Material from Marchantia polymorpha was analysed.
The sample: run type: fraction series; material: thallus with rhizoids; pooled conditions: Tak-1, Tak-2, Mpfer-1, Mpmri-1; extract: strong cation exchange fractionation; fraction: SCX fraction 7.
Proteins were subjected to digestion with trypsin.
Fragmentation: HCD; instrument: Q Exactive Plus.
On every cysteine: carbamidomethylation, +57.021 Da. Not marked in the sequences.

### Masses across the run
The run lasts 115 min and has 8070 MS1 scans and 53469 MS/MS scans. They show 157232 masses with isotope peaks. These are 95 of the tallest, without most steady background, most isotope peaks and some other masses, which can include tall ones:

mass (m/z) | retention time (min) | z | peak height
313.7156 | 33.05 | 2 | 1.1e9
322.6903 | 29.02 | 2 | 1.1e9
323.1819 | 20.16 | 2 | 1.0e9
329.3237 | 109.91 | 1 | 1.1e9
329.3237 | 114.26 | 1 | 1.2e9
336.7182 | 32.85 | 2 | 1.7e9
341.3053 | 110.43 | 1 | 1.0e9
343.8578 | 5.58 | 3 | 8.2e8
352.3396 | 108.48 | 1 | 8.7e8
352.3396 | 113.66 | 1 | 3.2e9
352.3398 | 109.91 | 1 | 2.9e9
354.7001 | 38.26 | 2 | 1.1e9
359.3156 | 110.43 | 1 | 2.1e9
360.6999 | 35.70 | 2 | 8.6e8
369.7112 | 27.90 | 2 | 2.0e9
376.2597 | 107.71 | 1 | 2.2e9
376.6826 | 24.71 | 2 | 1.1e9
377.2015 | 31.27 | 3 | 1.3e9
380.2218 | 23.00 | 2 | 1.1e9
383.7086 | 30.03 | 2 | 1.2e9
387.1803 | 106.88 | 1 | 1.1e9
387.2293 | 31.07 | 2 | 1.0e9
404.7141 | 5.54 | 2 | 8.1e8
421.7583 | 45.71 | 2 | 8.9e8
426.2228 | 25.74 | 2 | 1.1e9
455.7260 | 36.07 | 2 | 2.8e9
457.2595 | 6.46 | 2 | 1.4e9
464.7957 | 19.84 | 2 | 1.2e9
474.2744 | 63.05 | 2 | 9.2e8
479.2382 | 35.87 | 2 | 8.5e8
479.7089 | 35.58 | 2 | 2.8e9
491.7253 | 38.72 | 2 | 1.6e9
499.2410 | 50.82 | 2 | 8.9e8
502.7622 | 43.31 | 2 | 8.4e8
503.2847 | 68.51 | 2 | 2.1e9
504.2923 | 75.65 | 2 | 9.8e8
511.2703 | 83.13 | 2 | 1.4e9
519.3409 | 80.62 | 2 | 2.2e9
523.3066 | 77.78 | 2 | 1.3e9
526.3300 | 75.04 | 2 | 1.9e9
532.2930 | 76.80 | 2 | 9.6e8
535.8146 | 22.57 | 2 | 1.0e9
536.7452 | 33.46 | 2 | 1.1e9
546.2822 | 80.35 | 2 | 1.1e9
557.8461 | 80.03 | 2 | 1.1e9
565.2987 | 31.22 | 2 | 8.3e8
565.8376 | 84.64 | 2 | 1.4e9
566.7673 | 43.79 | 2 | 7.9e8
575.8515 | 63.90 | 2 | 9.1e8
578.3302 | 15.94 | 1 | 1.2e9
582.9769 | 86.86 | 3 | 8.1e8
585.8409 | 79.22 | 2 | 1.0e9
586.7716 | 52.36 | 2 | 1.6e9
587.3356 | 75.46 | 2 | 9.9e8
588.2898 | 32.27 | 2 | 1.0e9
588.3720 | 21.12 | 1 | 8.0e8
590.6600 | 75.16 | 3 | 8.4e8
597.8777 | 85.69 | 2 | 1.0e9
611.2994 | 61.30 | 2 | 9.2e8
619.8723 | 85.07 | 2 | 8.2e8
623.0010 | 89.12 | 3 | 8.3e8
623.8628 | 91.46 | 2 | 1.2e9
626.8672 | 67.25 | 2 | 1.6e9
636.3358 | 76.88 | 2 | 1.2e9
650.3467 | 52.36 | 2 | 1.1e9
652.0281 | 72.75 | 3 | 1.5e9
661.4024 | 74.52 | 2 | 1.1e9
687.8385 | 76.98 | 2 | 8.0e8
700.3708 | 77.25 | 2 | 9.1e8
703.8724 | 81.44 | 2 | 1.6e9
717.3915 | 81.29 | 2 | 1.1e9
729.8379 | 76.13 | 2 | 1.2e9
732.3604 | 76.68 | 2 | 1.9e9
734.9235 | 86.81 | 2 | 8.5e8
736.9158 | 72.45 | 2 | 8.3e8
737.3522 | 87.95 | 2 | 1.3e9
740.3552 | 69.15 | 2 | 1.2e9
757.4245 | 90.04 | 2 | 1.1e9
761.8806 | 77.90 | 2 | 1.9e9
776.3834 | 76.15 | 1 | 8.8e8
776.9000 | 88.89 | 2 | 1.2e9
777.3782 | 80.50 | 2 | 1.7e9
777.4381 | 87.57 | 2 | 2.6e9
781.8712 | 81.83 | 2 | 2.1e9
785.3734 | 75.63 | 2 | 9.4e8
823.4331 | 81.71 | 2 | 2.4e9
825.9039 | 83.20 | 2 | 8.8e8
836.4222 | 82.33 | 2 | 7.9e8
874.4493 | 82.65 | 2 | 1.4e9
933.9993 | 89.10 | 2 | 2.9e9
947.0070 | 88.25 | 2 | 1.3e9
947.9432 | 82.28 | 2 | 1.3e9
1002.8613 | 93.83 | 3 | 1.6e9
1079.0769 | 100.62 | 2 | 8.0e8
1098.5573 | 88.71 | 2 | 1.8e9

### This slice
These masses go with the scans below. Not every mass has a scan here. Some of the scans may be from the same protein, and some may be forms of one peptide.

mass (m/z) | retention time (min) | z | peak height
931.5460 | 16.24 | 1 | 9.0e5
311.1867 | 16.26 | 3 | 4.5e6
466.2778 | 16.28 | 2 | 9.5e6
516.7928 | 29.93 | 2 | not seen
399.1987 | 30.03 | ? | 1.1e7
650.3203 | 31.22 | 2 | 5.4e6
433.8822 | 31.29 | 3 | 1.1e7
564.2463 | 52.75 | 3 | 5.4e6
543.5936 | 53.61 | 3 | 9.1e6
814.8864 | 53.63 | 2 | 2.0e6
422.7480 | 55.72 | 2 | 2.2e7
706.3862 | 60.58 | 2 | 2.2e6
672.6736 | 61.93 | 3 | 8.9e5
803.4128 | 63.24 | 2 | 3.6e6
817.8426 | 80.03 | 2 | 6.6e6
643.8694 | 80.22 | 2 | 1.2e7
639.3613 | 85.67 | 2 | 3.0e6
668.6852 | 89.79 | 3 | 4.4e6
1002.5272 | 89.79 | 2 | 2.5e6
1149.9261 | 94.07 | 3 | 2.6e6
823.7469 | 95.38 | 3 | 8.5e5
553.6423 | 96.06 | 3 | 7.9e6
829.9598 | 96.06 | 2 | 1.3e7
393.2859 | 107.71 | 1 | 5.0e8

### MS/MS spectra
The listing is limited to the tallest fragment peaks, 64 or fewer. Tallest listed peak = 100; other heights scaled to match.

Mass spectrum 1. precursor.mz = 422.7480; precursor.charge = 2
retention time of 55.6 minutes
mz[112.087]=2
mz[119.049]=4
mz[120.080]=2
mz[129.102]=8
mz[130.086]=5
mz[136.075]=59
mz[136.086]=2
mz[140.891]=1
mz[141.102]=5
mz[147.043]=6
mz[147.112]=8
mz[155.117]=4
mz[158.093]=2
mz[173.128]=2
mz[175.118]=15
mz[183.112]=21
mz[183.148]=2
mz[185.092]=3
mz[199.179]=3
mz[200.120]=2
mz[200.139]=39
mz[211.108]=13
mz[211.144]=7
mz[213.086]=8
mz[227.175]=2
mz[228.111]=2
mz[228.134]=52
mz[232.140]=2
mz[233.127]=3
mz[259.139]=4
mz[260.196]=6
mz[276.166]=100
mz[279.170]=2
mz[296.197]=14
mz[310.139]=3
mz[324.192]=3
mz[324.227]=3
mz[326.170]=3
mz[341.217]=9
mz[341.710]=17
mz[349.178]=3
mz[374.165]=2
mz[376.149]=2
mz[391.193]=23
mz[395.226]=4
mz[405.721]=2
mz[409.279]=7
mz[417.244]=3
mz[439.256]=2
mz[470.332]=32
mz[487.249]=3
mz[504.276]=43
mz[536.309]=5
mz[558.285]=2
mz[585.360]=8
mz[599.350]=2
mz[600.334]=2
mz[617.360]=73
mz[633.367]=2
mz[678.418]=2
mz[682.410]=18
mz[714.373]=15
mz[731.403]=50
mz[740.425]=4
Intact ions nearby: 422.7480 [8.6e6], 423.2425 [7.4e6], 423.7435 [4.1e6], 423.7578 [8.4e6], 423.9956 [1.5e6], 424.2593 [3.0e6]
Matched peaks: {"112.087": "imm(R-NH3)", "158.093": "y1-NH3", "175.118": "y1", "199.179": "int LL-CO", "200.139": "a2", "211.108": "b2-NH3", "227.175": "int LL", "228.134": "b2", "259.139": "y2-NH3", "276.166": "y2", "324.192": "b3-NH3", "341.217": "b3", "374.165": "y3-NH3", "391.193": "y3", "487.249": "y4-NH3", "504.276": "y4", "599.350": "y5-H2O", "600.334": "y5-NH3", "617.360": "y5", "714.373": "y6-NH3", "731.403": "y6"}
ID: INLLDTR
Confidence in the match: 99%
Competing matches: nothing close
Apparently also in the isolation window: YPDPLIK (2+, m/z 423.24): y1 147.112, y2 260.196, b3 376.149, y4 470.332, y5 585.360, y6 682.410

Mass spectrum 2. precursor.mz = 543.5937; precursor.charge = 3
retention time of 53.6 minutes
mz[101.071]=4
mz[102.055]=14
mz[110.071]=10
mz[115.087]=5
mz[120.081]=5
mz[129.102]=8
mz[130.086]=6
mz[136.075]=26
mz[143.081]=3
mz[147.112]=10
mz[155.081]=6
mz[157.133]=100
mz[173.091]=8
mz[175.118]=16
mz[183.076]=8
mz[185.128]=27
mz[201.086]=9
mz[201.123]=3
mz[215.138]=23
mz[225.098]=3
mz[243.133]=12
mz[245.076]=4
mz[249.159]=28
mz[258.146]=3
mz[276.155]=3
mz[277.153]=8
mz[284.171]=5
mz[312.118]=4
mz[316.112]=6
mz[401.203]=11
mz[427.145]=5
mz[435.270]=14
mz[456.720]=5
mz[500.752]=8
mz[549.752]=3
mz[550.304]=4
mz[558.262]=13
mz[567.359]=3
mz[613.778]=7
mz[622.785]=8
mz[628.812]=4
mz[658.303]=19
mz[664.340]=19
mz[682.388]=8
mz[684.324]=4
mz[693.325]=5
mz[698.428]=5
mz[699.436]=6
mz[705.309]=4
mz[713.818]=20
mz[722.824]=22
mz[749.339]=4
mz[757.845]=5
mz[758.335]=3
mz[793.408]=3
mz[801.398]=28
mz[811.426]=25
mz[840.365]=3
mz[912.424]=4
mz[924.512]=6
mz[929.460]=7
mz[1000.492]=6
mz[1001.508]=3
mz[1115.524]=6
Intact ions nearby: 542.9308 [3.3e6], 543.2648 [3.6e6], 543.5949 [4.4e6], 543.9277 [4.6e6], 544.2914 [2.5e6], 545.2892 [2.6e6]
Matched peaks: {"101.071": "imm(Q)", "102.055": "imm(E)", "110.071": "imm(H)", "120.081": "imm(F)", "157.133": "a2", "173.091": "int EA-CO", "175.118": "y1", "183.076": "int EA-H2O", "185.128": "b2", "201.086": "int EA", "215.138": "int IE-CO", "243.133": "int IE", "245.076": "int ED", "316.112": "int AED", "401.203": "y6 2+", "435.270": "y3", "456.720": "y7-NH3 2+", "500.752": "y8 2+", "549.752": "y9-NH3 2+", "558.262": "y9 2+", "613.778": "y10-H2O 2+", "622.785": "y10 2+", "658.303": "y11 2+", "664.340": "y5", "713.818": "y12-H2O 2+", "722.824": "y12 2+", "801.398": "y6", "912.424": "y7-NH3", "929.460": "y7", "1000.492": "y8", "1115.524": "y9"}
ID: AIEAEDAQHNDFLR
Confidence in the match: 99%
Competing matches: nothing close
Apparently also in the isolation window: YLEDVLAHK (2+, m/z 544.29): y1 147.112, b2 277.153, y2 284.171, y5 567.359, y6 682.388, y7 811.426, y8 924.512

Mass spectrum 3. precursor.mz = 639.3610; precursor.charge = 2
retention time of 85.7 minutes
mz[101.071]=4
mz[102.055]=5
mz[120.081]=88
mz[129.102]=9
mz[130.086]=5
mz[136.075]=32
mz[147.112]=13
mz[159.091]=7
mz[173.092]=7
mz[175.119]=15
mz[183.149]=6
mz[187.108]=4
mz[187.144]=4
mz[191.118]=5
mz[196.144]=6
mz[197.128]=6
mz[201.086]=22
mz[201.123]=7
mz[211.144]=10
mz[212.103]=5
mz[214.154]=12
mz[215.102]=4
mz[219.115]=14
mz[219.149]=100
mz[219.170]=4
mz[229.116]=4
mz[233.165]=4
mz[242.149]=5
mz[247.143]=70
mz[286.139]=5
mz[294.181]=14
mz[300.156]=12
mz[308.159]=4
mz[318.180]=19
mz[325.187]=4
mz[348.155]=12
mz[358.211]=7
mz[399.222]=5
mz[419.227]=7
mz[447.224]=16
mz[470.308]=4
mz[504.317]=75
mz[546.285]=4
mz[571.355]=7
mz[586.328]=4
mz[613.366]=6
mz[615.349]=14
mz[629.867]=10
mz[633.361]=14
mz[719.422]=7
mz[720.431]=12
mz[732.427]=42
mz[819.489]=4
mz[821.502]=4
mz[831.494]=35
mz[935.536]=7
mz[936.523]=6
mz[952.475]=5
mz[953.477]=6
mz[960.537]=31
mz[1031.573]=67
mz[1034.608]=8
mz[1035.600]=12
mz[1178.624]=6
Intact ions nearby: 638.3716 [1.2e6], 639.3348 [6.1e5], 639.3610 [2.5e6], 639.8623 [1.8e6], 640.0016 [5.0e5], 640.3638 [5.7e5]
Matched peaks: {"102.055": "imm(E)", "120.081": "imm(F)", "129.102": "y1-H2O", "130.086": "y1-NH3", "147.112": "y1", "173.092": "int AE-CO", "183.149": "int PL-CO", "201.086": "int AE", "201.123": "int EV-CO", "211.144": "int PL", "219.149": "a2", "229.116": "int EV", "247.143": "b2", "294.181": "y2", "300.156": "int AEV", "318.180": "b3", "348.155": "int FAE", "358.211": "int PLF", "399.222": "int AEVV", "419.227": "a4", "447.224": "b4", "504.317": "y4", "546.285": "b5", "615.349": "y5-H2O", "633.361": "y5", "732.427": "y6", "831.494": "y7", "960.537": "y8", "1031.573": "y9"}
ID: VFAEVVEPLFK
Confidence in the match: 99%
Competing matches: nothing close

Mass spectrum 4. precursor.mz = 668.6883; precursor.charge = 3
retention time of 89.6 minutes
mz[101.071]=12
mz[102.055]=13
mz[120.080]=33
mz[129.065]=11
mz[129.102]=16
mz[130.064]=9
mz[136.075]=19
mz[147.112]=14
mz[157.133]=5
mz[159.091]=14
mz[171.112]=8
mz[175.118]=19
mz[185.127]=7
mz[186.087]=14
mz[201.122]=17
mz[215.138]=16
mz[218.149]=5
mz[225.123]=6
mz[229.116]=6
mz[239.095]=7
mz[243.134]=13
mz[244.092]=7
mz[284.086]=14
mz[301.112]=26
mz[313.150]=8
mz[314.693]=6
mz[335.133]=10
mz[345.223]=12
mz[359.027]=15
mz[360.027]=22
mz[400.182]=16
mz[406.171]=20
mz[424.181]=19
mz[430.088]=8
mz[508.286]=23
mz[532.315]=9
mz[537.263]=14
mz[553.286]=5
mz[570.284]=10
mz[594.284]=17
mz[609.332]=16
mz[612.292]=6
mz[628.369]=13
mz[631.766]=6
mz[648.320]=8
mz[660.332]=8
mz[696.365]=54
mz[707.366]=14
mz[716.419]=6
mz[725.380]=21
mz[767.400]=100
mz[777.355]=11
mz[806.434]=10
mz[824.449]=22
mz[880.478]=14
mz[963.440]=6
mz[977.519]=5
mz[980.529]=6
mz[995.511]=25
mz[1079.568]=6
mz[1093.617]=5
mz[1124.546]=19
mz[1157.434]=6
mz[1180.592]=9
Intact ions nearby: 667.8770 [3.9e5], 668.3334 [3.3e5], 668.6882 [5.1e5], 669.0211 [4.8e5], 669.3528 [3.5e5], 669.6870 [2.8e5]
Matched peaks: {"101.071": "imm(Q)", "102.055": "a1", "136.075": "imm(Y)", "157.133": "int AI-CO", "171.112": "int IG", "175.118": "y1", "185.127": "int AI", "186.087": "int GQ", "201.122": "int DI-CO", "229.116": "int DI", "244.092": "int QD", "301.112": "int GQD", "313.150": "int PGSA", "345.223": "y3", "400.182": "int VGQD", "424.181": "b5-H2O", "508.286": "y4", "537.263": "b6-H2O", "553.286": "y10-H2O 2+", "594.284": "b7-H2O", "609.332": "y5", "612.292": "b7", "696.365": "y6", "707.366": "b8-H2O", "725.380": "b8", "767.400": "y7", "806.434": "b9-H2O", "824.449": "b9", "880.478": "y8", "995.511": "y9", "1124.546": "b12", "1180.592": "y11"}
ID: EPGSAIGLVGQDIASTYGLR
Confidence in the match: 90%
Competing matches: nothing close

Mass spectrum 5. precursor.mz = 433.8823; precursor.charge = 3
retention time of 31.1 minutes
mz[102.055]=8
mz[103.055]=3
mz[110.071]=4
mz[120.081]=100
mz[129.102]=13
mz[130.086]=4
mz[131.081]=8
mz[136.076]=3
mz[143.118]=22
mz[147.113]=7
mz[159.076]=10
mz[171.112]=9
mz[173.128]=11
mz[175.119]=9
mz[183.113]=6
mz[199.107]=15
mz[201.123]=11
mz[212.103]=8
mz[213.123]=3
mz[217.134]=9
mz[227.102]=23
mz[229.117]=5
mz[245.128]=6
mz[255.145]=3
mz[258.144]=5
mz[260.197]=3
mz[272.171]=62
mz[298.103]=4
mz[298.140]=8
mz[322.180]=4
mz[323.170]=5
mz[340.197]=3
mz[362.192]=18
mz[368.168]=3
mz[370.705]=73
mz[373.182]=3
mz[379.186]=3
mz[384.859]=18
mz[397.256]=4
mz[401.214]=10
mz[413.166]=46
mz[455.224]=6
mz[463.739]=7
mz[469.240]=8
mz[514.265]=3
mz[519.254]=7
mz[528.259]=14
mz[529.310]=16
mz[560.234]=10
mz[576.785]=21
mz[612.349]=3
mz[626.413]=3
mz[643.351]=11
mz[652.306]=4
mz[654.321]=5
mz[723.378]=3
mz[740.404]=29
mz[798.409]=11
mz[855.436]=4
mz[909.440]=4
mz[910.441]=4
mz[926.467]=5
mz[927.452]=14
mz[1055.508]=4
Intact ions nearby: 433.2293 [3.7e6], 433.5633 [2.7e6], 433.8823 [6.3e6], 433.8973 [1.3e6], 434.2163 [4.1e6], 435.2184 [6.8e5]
Matched peaks: {"102.055": "imm(E)", "120.081": "imm(F)", "175.119": "y1", "199.107": "int PE-CO", "212.103": "int PN", "217.134": "a2", "227.102": "int PE", "245.128": "b2", "255.145": "y2-NH3", "258.144": "int KE", "272.171": "y2", "298.140": "int PEA", "322.180": "y5 2+", "340.197": "int PNK", "362.192": "y6-NH3 2+", "370.705": "y6 2+", "384.859": "y10 3+", "401.214": "y3", "413.166": "int PEAD", "455.224": "y8-NH3 2+", "463.739": "y8 2+", "469.240": "int PNKE", "519.254": "y9-H2O 2+", "528.259": "y9 2+", "529.310": "y4", "560.234": "b5", "576.785": "y10 2+", "643.351": "y5", "723.378": "y6-NH3", "740.404": "y6", "855.436": "y7", "909.440": "y8-NH3", "910.441": "y8-NH3 isotope", "926.467": "y8", "1055.508": "y9"}
ID: FPEADPNKEPR
Confidence in the match: 99%
Competing matches: nothing close

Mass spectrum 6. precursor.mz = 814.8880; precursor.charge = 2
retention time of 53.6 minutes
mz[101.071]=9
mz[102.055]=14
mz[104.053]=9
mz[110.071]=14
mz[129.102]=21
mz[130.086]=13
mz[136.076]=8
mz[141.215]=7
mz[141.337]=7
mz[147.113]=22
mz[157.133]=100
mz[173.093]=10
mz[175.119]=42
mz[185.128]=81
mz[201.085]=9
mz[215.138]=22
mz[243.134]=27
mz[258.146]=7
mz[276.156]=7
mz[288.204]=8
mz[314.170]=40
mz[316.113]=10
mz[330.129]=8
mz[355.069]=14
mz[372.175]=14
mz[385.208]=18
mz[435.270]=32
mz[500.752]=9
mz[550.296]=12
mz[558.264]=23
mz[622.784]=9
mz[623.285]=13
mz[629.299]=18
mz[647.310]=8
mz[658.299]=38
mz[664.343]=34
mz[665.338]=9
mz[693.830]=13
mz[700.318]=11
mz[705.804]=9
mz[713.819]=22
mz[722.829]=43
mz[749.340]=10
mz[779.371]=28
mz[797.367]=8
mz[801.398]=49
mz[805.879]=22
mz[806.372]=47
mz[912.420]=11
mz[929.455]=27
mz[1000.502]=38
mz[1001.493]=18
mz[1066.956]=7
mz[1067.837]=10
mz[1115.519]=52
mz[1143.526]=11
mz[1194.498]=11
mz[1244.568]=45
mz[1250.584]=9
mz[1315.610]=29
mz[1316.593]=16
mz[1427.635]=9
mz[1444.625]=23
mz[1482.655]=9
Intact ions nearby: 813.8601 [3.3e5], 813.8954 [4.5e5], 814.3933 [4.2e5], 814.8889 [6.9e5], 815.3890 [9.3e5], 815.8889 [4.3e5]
The same neutral mass as scan 2, at another charge and at about the same time. The peaks in common include scan 2's y7, y8, y8 2+, y9, y9 2+, y10 2+, y11 2+ and y12 2+.
Matched peaks: {"101.071": "imm(Q)", "102.055": "imm(E)", "110.071": "imm(H)", "157.133": "a2", "173.093": "int EA-CO", "175.119": "y1", "185.128": "b2", "201.085": "int EA", "215.138": "int IE-CO", "243.134": "int IE", "288.204": "y2", "314.170": "b3", "316.113": "int AED", "330.129": "int EAE", "385.208": "b4", "435.270": "y3", "500.752": "y8 2+", "550.296": "y4", "558.264": "y9 2+", "622.784": "y10 2+", "623.285": "y10 2+ isotope", "647.310": "y5-NH3", "658.299": "y11 2+", "664.343": "y5", "700.318": "b7", "713.819": "y12-H2O 2+", "722.829": "y12 2+", "779.371": "y13 2+", "801.398": "y6", "805.879": "p-H2O 2+", "806.372": "p-NH3 2+", "912.420": "y7-NH3", "929.455": "y7", "1000.502": "y8", "1115.519": "y9", "1194.498": "b11", "1244.568": "y10", "1315.610": "y11", "1427.635": "y12-NH3", "1444.625": "y12"}
ID: AIEAEDAQHNDFLR
Confidence in the match: 99%
Competing matches: nothing close

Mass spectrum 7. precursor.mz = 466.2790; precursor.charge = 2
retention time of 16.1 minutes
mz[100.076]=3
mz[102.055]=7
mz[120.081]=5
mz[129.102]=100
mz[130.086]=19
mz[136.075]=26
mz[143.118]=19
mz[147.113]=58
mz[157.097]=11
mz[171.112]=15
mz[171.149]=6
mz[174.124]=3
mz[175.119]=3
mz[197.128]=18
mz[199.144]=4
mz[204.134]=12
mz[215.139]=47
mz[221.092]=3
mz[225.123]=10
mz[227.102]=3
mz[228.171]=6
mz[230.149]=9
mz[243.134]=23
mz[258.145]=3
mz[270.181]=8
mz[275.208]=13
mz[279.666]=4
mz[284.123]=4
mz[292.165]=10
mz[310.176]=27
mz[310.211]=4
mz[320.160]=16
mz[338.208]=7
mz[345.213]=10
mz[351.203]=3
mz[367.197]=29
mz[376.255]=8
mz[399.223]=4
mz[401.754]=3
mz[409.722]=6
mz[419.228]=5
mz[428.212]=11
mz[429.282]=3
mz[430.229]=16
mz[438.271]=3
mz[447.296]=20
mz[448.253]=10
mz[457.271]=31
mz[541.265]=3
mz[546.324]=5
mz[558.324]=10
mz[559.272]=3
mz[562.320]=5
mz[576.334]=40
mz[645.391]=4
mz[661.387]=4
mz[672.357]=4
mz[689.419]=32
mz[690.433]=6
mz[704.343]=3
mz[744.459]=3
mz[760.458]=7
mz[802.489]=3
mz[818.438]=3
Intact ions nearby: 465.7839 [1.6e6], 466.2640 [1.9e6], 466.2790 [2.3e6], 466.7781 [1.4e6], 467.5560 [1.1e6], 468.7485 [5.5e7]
Matched peaks: {"102.055": "a1", "129.102": "y1-H2O", "130.086": "y1-NH3", "147.113": "y1", "215.139": "a2", "225.123": "b2-H2O", "230.149": "int TK", "243.134": "b2", "275.208": "y2", "279.666": "y5-H2O 2+", "338.208": "b3-H2O", "345.213": "y6 2+", "376.255": "y3", "401.754": "y7 2+", "429.282": "y4-H2O", "430.229": "int EATK", "447.296": "y4", "457.271": "p-H2O 2+", "558.324": "y5-H2O", "576.334": "y5", "689.419": "y6"}
ID: ELIEATKK
Confidence in the match: 99%
Competing matches: nothing close

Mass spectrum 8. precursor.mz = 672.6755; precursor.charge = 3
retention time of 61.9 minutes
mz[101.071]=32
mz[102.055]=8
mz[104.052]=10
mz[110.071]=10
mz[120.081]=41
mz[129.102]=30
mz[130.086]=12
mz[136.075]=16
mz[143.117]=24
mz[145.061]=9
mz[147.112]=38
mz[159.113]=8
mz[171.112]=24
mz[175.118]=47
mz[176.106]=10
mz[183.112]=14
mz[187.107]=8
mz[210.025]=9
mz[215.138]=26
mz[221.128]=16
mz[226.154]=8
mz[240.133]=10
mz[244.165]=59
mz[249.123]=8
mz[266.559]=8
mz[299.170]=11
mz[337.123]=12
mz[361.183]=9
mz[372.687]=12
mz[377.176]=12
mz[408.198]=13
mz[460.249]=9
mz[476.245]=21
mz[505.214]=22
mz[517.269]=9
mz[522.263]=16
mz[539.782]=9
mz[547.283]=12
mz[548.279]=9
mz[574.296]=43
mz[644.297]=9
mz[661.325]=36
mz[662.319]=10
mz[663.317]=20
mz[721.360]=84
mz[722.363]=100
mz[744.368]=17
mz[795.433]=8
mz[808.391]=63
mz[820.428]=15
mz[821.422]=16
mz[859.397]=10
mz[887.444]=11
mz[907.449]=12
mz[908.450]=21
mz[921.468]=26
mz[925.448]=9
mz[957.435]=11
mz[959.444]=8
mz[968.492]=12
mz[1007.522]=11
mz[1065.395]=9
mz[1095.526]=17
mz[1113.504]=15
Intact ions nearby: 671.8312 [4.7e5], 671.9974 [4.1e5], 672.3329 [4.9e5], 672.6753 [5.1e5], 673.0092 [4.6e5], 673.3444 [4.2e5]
Matched peaks: none made
ID: unidentified

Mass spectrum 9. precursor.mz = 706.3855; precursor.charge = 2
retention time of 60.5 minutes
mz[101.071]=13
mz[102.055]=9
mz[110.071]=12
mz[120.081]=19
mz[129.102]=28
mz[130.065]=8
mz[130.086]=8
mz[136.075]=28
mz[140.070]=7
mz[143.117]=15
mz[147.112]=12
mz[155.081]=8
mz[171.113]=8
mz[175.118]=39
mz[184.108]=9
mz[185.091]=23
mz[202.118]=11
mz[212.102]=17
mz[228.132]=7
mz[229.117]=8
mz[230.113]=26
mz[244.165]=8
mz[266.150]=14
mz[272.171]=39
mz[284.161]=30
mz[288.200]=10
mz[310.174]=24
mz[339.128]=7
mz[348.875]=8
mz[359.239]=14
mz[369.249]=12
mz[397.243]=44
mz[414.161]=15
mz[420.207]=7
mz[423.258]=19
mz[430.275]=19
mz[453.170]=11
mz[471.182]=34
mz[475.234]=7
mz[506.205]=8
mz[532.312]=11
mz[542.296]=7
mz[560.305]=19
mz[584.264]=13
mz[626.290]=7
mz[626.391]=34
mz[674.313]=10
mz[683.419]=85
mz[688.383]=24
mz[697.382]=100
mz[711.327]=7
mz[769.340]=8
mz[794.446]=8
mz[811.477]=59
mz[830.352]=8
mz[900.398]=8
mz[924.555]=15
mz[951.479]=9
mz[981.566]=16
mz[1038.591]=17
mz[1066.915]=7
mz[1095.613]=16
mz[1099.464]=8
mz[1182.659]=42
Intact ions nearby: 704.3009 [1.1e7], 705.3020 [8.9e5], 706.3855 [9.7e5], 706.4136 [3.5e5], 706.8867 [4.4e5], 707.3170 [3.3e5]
Matched peaks: {"101.071": "a1", "143.117": "int GL-CO", "155.081": "int GP", "171.113": "int GL", "175.118": "y1", "202.118": "a2", "212.102": "b2-H2O", "228.132": "int GGL", "230.113": "b2", "288.200": "y2", "359.239": "y3", "414.161": "b5-NH3", "430.275": "y4", "471.182": "b6-NH3", "584.264": "b7-NH3", "626.391": "y6", "683.419": "y7", "697.382": "p-H2O 2+", "711.327": "b8-H2O", "769.340": "b9-NH3", "794.446": "y8-NH3", "811.477": "y8", "924.555": "y9", "981.566": "y10", "1038.591": "y11", "1095.613": "y12", "1182.659": "y13"}
ID: QTSGGGLQGPVAALR
Confidence in the match: 99%
Competing matches: nothing close

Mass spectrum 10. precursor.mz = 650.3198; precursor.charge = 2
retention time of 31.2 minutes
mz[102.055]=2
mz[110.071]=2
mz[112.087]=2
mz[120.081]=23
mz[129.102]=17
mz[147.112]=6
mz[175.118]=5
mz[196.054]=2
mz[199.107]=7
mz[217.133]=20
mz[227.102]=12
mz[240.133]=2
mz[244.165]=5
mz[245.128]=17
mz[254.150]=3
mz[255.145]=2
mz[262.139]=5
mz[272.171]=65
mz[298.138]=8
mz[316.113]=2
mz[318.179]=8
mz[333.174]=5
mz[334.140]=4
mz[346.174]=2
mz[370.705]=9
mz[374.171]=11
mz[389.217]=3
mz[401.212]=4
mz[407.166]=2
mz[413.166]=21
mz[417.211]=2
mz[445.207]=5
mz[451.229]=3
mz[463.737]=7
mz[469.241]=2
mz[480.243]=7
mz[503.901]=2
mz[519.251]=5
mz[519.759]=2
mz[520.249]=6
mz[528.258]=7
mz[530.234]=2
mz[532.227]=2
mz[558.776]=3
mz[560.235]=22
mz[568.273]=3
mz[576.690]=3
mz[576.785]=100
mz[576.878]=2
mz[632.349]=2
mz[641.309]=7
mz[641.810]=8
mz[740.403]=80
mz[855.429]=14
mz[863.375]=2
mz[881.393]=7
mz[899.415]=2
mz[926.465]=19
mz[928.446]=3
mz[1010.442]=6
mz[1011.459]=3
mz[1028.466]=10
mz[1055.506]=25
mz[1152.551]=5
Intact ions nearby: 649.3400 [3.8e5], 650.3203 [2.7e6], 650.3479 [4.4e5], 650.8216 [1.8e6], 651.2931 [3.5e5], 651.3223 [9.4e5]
The same neutral mass as scan 5, at another charge and at about the same time. Shared peaks include that scan's y6, y6 2+, y7, y8, y8 2+, y9, y9 2+ and y10 2+.
Matched peaks: {"102.055": "imm(E)", "112.087": "imm(R-NH3)", "120.081": "imm(F)", "175.118": "y1", "199.107": "int PE-CO", "217.133": "a2", "227.102": "int PE", "245.128": "b2", "255.145": "y2-NH3", "272.171": "y2", "298.138": "int PEA", "316.113": "int EAD", "346.174": "a3", "370.705": "y6 2+", "374.171": "b3", "401.212": "y3", "413.166": "int PEAD", "417.211": "a4", "445.207": "b4", "463.737": "y8 2+", "469.241": "int PNKE", "519.251": "y9-H2O 2+", "528.258": "y9 2+", "560.235": "b5", "568.273": "y10-NH3 2+", "576.785": "y10 2+", "641.309": "p-H2O 2+", "641.810": "p-NH3 2+", "740.403": "y6", "855.429": "y7", "899.415": "b8", "926.465": "y8", "1028.466": "b9", "1055.506": "y9", "1152.551": "y10"}
ID: FPEADPNKEPR
Confidence in the match: 99%
Competing matches: nothing close

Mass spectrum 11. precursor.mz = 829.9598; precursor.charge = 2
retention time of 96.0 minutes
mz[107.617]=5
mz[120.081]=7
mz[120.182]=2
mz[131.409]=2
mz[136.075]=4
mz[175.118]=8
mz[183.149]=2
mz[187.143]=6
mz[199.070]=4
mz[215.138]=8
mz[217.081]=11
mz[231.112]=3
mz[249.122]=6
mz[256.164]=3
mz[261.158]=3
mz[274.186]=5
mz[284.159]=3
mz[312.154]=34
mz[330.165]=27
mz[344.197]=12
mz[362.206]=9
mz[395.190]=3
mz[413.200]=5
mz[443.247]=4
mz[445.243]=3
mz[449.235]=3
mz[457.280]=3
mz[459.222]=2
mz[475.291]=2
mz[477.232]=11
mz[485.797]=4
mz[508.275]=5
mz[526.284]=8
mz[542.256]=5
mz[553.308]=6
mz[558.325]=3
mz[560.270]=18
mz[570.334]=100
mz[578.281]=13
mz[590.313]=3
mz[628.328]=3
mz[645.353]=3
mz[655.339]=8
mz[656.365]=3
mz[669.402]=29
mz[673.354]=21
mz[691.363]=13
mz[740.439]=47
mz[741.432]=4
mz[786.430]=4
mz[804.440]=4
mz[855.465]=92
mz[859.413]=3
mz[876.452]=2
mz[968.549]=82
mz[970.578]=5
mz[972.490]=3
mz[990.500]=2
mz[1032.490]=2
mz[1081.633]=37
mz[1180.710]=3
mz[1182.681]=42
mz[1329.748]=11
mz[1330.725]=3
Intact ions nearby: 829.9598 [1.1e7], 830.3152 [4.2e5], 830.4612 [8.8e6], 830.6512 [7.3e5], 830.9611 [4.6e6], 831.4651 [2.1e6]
Matched peaks: {"120.081": "imm(F)", "175.118": "y1", "187.143": "int TL-CO", "199.070": "b2-H2O", "215.138": "int TL", "217.081": "b2", "231.112": "int FT-H2O", "249.122": "int FT", "261.158": "int LF", "274.186": "y2", "312.154": "b3-H2O", "330.165": "b3", "362.206": "y7-NH3 2+", "443.247": "int TLID", "449.235": "a4", "459.222": "b4-H2O", "475.291": "int LFTL", "477.232": "b4", "553.308": "y5-NH3", "560.270": "b5-H2O", "570.334": "y5", "578.281": "b5", "669.402": "y6", "673.354": "b6-H2O", "691.363": "b6", "740.439": "y7", "786.430": "b7-H2O", "804.440": "b7", "855.465": "y8", "968.549": "y9", "1081.633": "y10", "1182.681": "y11", "1329.748": "y12"}
ID: DTLFTLIDAVPAQVR
Confidence in the match: 99%
Competing matches: nothing close

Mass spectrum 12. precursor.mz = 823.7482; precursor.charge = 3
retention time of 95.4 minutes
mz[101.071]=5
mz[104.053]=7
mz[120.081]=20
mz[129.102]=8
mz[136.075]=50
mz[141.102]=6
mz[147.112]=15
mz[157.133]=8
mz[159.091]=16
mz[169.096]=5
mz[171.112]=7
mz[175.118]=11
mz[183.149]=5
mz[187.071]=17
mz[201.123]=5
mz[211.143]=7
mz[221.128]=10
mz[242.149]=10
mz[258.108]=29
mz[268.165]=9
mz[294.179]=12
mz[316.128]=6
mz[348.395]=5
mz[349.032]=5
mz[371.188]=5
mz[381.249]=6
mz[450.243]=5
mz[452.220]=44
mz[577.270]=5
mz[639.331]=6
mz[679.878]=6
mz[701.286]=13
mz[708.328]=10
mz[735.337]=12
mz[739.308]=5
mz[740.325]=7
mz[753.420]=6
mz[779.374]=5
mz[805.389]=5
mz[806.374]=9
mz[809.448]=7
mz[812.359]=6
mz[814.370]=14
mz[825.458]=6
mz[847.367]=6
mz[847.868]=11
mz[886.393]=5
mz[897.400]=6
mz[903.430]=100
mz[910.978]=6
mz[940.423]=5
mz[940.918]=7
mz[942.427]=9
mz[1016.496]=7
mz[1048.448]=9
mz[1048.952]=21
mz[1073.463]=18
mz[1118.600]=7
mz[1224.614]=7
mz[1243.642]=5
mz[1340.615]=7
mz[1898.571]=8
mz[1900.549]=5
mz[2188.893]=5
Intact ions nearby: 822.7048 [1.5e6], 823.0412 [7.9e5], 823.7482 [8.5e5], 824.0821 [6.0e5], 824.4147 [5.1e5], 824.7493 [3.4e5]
Matched peaks: {"101.071": "imm(Q)", "104.053": "imm(M)", "129.102": "y1-H2O", "141.102": "int PA-CO", "147.112": "y1", "159.091": "imm(W)", "169.096": "int PA", "171.112": "int LG", "183.149": "int PL-CO", "187.071": "b2", "201.123": "y2-NH3", "211.143": "int PL", "242.149": "int IQ", "258.108": "int EQ", "268.165": "int PLG", "316.128": "int WE", "381.249": "int PLGI", "452.220": "y10 2+", "577.270": "y6", "701.286": "b6", "735.337": "y8", "806.374": "y9", "814.370": "b7", "886.393": "y10-NH3", "903.430": "y10", "942.427": "b8", "1073.463": "b9", "1340.615": "b12"}
ID: ADWEQAIQMPLGIIPAGTGNGMAK
Confidence in the match: 90%
Competing matches: nothing close

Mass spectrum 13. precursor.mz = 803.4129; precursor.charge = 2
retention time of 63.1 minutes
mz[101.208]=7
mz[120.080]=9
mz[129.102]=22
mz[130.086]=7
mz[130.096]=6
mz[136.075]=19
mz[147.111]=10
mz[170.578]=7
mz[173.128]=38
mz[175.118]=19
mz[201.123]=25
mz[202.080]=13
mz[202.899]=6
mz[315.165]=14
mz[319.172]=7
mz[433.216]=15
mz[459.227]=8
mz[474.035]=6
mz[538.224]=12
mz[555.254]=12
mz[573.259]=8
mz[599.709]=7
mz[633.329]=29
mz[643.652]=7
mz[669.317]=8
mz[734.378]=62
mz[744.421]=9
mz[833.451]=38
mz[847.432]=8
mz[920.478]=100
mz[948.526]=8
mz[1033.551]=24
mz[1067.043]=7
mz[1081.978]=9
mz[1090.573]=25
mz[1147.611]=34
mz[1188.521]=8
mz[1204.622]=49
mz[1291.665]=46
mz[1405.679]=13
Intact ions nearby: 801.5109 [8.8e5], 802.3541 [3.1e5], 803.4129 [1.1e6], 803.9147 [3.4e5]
Matched peaks: {"173.128": "a2", "175.118": "y1", "201.123": "b2", "202.080": "int NS", "315.165": "b3", "319.172": "y3", "433.216": "y4", "459.227": "b5", "555.254": "b7-H2O", "573.259": "b7", "633.329": "y6", "669.317": "b8-NH3", "734.378": "y7", "833.451": "y8", "920.478": "y9", "1033.551": "y10", "1090.573": "y11", "1147.611": "y12", "1204.622": "y13", "1291.665": "y14", "1405.679": "y15"}
ID: SLNSGGGLSVTSLNGSR
Confidence in the match: 99%
Competing matches: nothing close

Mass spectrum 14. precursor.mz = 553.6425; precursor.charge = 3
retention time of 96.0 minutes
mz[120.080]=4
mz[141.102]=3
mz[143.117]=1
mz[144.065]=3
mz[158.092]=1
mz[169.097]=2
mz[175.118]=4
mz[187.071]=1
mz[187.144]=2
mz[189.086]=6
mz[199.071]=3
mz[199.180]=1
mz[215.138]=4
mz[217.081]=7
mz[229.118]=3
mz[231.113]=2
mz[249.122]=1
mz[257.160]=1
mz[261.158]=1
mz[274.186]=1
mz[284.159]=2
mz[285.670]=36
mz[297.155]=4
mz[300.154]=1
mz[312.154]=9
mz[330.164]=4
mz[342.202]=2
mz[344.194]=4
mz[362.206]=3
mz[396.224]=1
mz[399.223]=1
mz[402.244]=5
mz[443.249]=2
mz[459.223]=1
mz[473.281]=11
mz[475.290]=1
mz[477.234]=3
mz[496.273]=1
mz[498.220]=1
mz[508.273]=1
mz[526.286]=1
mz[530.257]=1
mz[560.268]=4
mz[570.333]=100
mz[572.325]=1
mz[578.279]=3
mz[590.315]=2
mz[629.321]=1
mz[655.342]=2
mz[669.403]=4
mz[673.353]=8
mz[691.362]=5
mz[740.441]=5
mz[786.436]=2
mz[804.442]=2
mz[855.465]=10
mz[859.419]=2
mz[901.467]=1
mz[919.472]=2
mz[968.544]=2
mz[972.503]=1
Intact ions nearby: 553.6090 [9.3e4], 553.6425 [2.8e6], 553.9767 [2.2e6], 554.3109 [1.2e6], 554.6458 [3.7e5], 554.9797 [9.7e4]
Same neutral mass as scan 11, at another charge and at about the same time. The peaks in common include that scan's b7, y1, y2, y5, y6, y7, y8 and y9.
Matched peaks: {"120.080": "imm(F)", "141.102": "int PA-CO", "158.092": "y1-NH3", "169.097": "int PA", "175.118": "y1", "187.071": "int DA", "187.144": "int TL-CO", "189.086": "a2", "199.071": "b2-H2O", "215.138": "int TL", "217.081": "b2", "229.118": "int ID", "231.113": "int FT-H2O", "249.122": "int FT", "257.160": "y2-NH3", "261.158": "int LF", "274.186": "y2", "285.670": "y5 2+", "297.155": "int PAQ", "300.154": "int IDA", "312.154": "b3-H2O", "330.164": "b3", "342.202": "int LID", "362.206": "y7-NH3 2+", "396.224": "int VPAQ", "399.223": "int IDAV", "402.244": "y3", "443.249": "int TLID", "459.223": "b4-H2O", "473.281": "y4", "475.290": "int LFTL", "477.234": "b4", "560.268": "b5-H2O", "570.333": "y5", "578.279": "b5", "669.403": "y6", "673.353": "b6-H2O", "691.362": "b6", "740.441": "y7", "786.436": "b7-H2O", "804.442": "b7", "855.465": "y8", "901.467": "b8-H2O", "919.472": "b8", "968.544": "y9", "972.503": "b9-H2O"}
ID: DTLFTLIDAVPAQVR
Confidence in the match: 99%
Competing matches: nothing close

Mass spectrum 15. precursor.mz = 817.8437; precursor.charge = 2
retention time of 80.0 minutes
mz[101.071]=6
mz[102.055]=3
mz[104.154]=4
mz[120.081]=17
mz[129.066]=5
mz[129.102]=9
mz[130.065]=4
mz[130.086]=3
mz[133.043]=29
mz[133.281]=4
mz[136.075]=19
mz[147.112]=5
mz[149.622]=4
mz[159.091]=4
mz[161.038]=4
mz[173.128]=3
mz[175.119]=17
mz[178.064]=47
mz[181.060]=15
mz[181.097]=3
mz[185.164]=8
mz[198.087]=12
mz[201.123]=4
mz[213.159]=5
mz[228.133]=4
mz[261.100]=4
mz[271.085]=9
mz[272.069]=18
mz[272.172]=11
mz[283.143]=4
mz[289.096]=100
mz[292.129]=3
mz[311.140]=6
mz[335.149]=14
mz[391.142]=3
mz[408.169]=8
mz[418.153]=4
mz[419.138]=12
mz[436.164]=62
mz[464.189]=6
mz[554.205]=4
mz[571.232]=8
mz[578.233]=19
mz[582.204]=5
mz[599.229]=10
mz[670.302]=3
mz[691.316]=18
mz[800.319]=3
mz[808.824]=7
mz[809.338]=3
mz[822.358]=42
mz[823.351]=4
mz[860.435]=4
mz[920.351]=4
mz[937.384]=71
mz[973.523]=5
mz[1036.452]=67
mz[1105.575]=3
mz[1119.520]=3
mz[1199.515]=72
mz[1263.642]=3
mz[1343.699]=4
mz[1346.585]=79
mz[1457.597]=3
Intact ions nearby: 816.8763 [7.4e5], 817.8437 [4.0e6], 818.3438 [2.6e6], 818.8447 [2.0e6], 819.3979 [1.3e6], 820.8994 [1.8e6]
Matched peaks: {"101.071": "imm(Q)", "102.055": "imm(E)", "120.081": "imm(F)", "133.043": "a1", "136.075": "imm(Y)", "175.119": "y1", "228.133": "int LN", "261.100": "a2", "271.085": "b2-H2O", "272.069": "b2-NH3", "283.143": "int FY-CO", "289.096": "b2", "311.140": "int FY", "335.149": "y2", "408.169": "a3", "418.153": "b3-H2O", "419.138": "b3-NH3", "436.164": "b3", "464.189": "y3", "571.232": "a4", "578.233": "y4", "582.204": "b4-NH3", "599.229": "b4", "691.316": "y5", "822.358": "y6", "920.351": "y7-NH3", "937.384": "y7", "1036.452": "y8", "1199.515": "y9", "1346.585": "y10"}
ID: CQFYVDMLNECR
Confidence in the match: 99%
Competing matches: nothing close

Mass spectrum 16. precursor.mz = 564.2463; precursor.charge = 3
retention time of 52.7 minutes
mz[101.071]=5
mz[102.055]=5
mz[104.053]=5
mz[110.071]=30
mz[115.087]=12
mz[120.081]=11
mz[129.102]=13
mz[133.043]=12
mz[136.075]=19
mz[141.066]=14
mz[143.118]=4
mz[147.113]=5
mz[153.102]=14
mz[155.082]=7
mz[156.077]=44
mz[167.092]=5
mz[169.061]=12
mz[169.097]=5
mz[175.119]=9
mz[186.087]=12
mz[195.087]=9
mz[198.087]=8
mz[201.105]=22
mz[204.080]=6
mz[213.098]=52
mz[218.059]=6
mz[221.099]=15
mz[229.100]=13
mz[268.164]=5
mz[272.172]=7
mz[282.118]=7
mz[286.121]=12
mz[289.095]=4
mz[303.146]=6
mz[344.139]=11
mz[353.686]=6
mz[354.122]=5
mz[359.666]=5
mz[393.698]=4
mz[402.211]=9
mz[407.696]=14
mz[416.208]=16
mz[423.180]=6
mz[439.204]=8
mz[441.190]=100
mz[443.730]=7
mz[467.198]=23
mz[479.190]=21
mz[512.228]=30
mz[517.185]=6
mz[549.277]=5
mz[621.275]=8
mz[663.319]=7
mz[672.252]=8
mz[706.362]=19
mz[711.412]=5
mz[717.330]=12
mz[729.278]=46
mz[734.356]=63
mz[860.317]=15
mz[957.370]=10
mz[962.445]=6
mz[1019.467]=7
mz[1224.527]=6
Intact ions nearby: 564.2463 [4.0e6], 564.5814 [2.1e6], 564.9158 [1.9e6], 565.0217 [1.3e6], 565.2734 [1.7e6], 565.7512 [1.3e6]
Matched peaks: none made
ID: no confident match

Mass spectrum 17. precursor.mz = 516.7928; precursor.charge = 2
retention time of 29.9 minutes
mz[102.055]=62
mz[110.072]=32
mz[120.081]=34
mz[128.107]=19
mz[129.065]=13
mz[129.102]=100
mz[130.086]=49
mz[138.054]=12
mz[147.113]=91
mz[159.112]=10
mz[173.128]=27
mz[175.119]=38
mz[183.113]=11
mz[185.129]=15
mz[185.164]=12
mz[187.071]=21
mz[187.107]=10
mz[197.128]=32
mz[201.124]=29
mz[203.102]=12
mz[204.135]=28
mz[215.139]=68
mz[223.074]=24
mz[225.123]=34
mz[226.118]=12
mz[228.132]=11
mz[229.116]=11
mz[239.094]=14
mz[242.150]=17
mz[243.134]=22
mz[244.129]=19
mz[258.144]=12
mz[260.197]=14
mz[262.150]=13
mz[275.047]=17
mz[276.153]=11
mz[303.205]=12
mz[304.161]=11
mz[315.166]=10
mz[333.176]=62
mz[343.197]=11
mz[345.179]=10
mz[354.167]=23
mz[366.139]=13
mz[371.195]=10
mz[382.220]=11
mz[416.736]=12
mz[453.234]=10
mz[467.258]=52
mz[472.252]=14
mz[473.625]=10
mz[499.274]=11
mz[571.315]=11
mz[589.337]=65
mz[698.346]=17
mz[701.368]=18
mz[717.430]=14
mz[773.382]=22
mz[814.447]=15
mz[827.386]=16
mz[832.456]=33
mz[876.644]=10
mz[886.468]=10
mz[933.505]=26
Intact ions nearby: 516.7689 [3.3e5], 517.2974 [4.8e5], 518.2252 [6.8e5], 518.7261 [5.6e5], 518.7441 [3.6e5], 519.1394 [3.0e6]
Matched peaks: none made
ID: no reliable match

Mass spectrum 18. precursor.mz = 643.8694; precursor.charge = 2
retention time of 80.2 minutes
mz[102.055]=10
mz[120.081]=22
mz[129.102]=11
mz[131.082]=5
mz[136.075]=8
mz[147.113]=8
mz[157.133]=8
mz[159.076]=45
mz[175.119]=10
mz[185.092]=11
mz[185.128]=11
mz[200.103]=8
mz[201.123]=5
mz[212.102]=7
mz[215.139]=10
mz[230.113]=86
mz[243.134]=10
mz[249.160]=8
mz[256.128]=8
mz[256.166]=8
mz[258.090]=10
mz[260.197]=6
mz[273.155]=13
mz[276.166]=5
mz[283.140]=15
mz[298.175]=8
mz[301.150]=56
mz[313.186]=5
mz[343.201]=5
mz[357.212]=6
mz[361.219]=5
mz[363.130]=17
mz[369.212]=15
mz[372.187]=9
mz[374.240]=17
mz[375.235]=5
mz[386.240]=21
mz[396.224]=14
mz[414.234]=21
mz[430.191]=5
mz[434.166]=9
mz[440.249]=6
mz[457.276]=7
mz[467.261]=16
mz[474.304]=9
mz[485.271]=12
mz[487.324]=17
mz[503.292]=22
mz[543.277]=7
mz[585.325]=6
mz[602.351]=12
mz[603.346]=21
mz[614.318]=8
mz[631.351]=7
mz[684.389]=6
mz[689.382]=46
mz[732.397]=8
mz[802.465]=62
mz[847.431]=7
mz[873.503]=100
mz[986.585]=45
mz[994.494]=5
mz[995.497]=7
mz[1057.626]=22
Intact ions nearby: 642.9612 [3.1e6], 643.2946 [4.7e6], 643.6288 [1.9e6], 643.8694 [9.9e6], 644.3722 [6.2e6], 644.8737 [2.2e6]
Matched peaks: {"129.102": "y1-H2O", "131.082": "a2", "147.113": "y1", "157.133": "int AL-CO", "159.076": "b2", "185.128": "int AL", "200.103": "int GAA", "201.123": "int LS", "212.102": "b3-H2O", "230.113": "b3", "256.166": "int AAL", "260.197": "y2", "273.155": "a4", "283.140": "b4-H2O", "301.150": "b4", "313.186": "int GAAL", "357.212": "y3-NH3", "374.240": "y3", "386.240": "a5", "396.224": "b5-H2O", "414.234": "b5", "430.191": "int SDLN", "457.276": "a6", "467.261": "b6-H2O", "485.271": "b6", "487.324": "y4", "585.325": "y5-NH3", "602.351": "y5", "689.382": "y6", "802.465": "y7", "873.503": "y8", "986.585": "y9", "1057.626": "y10"}
ID: TGAALALSDLNLK
Confidence in the match: 99%
Competing matches: nothing close

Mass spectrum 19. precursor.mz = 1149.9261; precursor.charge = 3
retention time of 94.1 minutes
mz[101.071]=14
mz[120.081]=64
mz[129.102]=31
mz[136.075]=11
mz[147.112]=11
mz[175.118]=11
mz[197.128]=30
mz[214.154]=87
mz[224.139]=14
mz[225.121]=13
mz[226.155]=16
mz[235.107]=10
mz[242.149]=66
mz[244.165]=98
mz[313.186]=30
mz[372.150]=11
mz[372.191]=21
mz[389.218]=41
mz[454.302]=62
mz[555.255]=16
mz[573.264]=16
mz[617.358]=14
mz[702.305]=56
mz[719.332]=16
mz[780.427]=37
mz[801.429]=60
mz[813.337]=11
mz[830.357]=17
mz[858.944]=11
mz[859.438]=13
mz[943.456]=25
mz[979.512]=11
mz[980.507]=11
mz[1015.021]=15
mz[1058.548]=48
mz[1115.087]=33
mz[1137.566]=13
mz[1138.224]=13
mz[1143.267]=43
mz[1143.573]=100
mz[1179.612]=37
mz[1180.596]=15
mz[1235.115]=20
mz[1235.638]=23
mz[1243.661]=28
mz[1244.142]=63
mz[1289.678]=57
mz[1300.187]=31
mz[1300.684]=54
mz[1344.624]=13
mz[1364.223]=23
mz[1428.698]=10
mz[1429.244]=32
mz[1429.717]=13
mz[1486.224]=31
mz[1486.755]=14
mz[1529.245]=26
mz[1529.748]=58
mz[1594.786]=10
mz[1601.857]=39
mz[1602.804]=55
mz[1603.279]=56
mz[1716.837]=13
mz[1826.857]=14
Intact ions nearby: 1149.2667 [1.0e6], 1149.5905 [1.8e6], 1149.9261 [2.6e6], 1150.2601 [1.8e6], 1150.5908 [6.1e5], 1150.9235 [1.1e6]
Matched peaks: {"101.071": "a1", "120.081": "imm(F)", "129.102": "y1-H2O", "136.075": "imm(Y)", "147.112": "y1", "214.154": "a2", "224.139": "b2-H2O", "225.121": "b2-NH3", "226.155": "y2-H2O", "235.107": "int FS", "242.149": "b2", "244.165": "y2", "313.186": "int AQI", "372.150": "int NEQ", "372.191": "b3-NH3", "389.218": "b3", "454.302": "y4", "573.264": "b5-NH3", "617.358": "y5", "702.305": "b6-NH3", "719.332": "b6", "780.427": "y6", "801.429": "y14 2+", "830.357": "b7-NH3", "858.944": "y15 2+", "859.438": "y15 2+ isotope", "943.456": "b8-NH3", "979.512": "y17 2+", "1058.548": "y19 2+", "1115.087": "y20 2+", "1143.573": "p-NH3 3+", "1179.612": "y21 2+", "1235.115": "y22-NH3 2+", "1289.678": "y11", "1300.187": "y23 2+", "1300.684": "y23 2+ isotope", "1364.223": "y24 2+", "1601.857": "y14", "1602.804": "y28 2+"}
ID: QLFSNEQLQELSAQIDPSKPSPLDYYPLPK isolated at M+2
Confidence in the match: 98%
Competing matches: nothing close

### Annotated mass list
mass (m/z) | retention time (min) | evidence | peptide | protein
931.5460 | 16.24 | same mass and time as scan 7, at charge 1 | ELIEATKK | tryptophan--tRNA ligase (A0A176VQQ9)
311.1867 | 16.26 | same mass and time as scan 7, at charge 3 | ELIEATKK | tryptophan--tRNA ligase (A0A176VQQ9)
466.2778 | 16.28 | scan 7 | ELIEATKK | tryptophan--tRNA ligase (A0A176VQQ9)
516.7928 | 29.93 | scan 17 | unknown | -
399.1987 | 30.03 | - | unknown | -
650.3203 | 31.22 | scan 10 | FPEADPNKEPR | D-ribulose kinase (A0AAF6BLL5)
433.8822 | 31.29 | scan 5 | FPEADPNKEPR | D-ribulose kinase (A0AAF6BLL5)
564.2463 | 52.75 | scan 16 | unknown | -
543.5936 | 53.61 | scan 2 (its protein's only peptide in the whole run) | AIEAEDAQHNDFLR | Hexosyltransferase (A0A176WJN6) (rests on one peptide)
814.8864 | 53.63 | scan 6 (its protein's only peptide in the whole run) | AIEAEDAQHNDFLR | Hexosyltransferase (A0A176WJN6) (rests on one peptide)
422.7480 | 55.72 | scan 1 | INLLDTR | tryptophan--tRNA ligase (A0A176VQQ9)
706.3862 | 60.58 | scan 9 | QTSGGGLQGPVAALR | NOT2/NOT3/NOT5 C-terminal domain-containing protein (A0AAF6ASJ6)
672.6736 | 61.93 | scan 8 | unknown | -
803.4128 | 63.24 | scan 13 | SLNSGGGLSVTSLNGSR | NOT2/NOT3/NOT5 C-terminal domain-containing protein (A0AAF6ASJ6)
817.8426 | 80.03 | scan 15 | CQFYVDMLNECR | tryptophan--tRNA ligase (A0A176VQQ9)
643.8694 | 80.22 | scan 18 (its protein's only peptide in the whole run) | TGAALALSDLNLK | Thioesterase domain-containing protein (A0AAF6BM44) (rests on one peptide)
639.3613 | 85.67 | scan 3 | VFAEVVEPLFK | sphingosine kinase (A0A176WQ78)
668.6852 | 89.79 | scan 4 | EPGSAIGLVGQDIASTYGLR | D-ribulose kinase (A0AAF6BLL5)
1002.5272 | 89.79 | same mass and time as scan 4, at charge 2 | EPGSAIGLVGQDIASTYGLR | D-ribulose kinase (A0AAF6BLL5)
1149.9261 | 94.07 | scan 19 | QLFSNEQLQELSAQIDPSKPSPLDYYPLPK isolated at M+2 | D-ribulose kinase (A0AAF6BLL5)
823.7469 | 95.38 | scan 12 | ADWEQAIQMPLGIIPAGTGNGMAK | sphingosine kinase (A0A176WQ78)
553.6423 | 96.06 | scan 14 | DTLFTLIDAVPAQVR | D-ribulose kinase (A0AAF6BLL5)
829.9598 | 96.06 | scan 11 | DTLFTLIDAVPAQVR | D-ribulose kinase (A0AAF6BLL5)
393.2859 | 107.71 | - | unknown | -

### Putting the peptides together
- Scans 1, 7 and 15: 3 peptides of tryptophan--tRNA ligase (AXG93_4456s1010, A0A176VQQ9). These scans cover residues 191-202, 402-409 and 566-572 of its 693 residues.
- Scans 3 and 12: 2 peptides of sphingosine kinase (AXG93_2886s1250, A0A176WQ78). These scans cover residues 128-138 and 190-213 of its 489 residues.
- Scans 4, 5, 10, 11, 14 and 19: 4 peptides of D-ribulose kinase (Mp_5g23840, A0AAF6BLL5). These scans cover residues 136-150, 283-302, 378-407 and 412-422 of its 522 residues.
- Scans 9 and 13: 2 peptides of NOT2/NOT3/NOT5 C-terminal domain-containing protein (Mp_1g21150, A0AAF6ASJ6). These scans cover residues 207-223 and 329-343 of its 723 residues.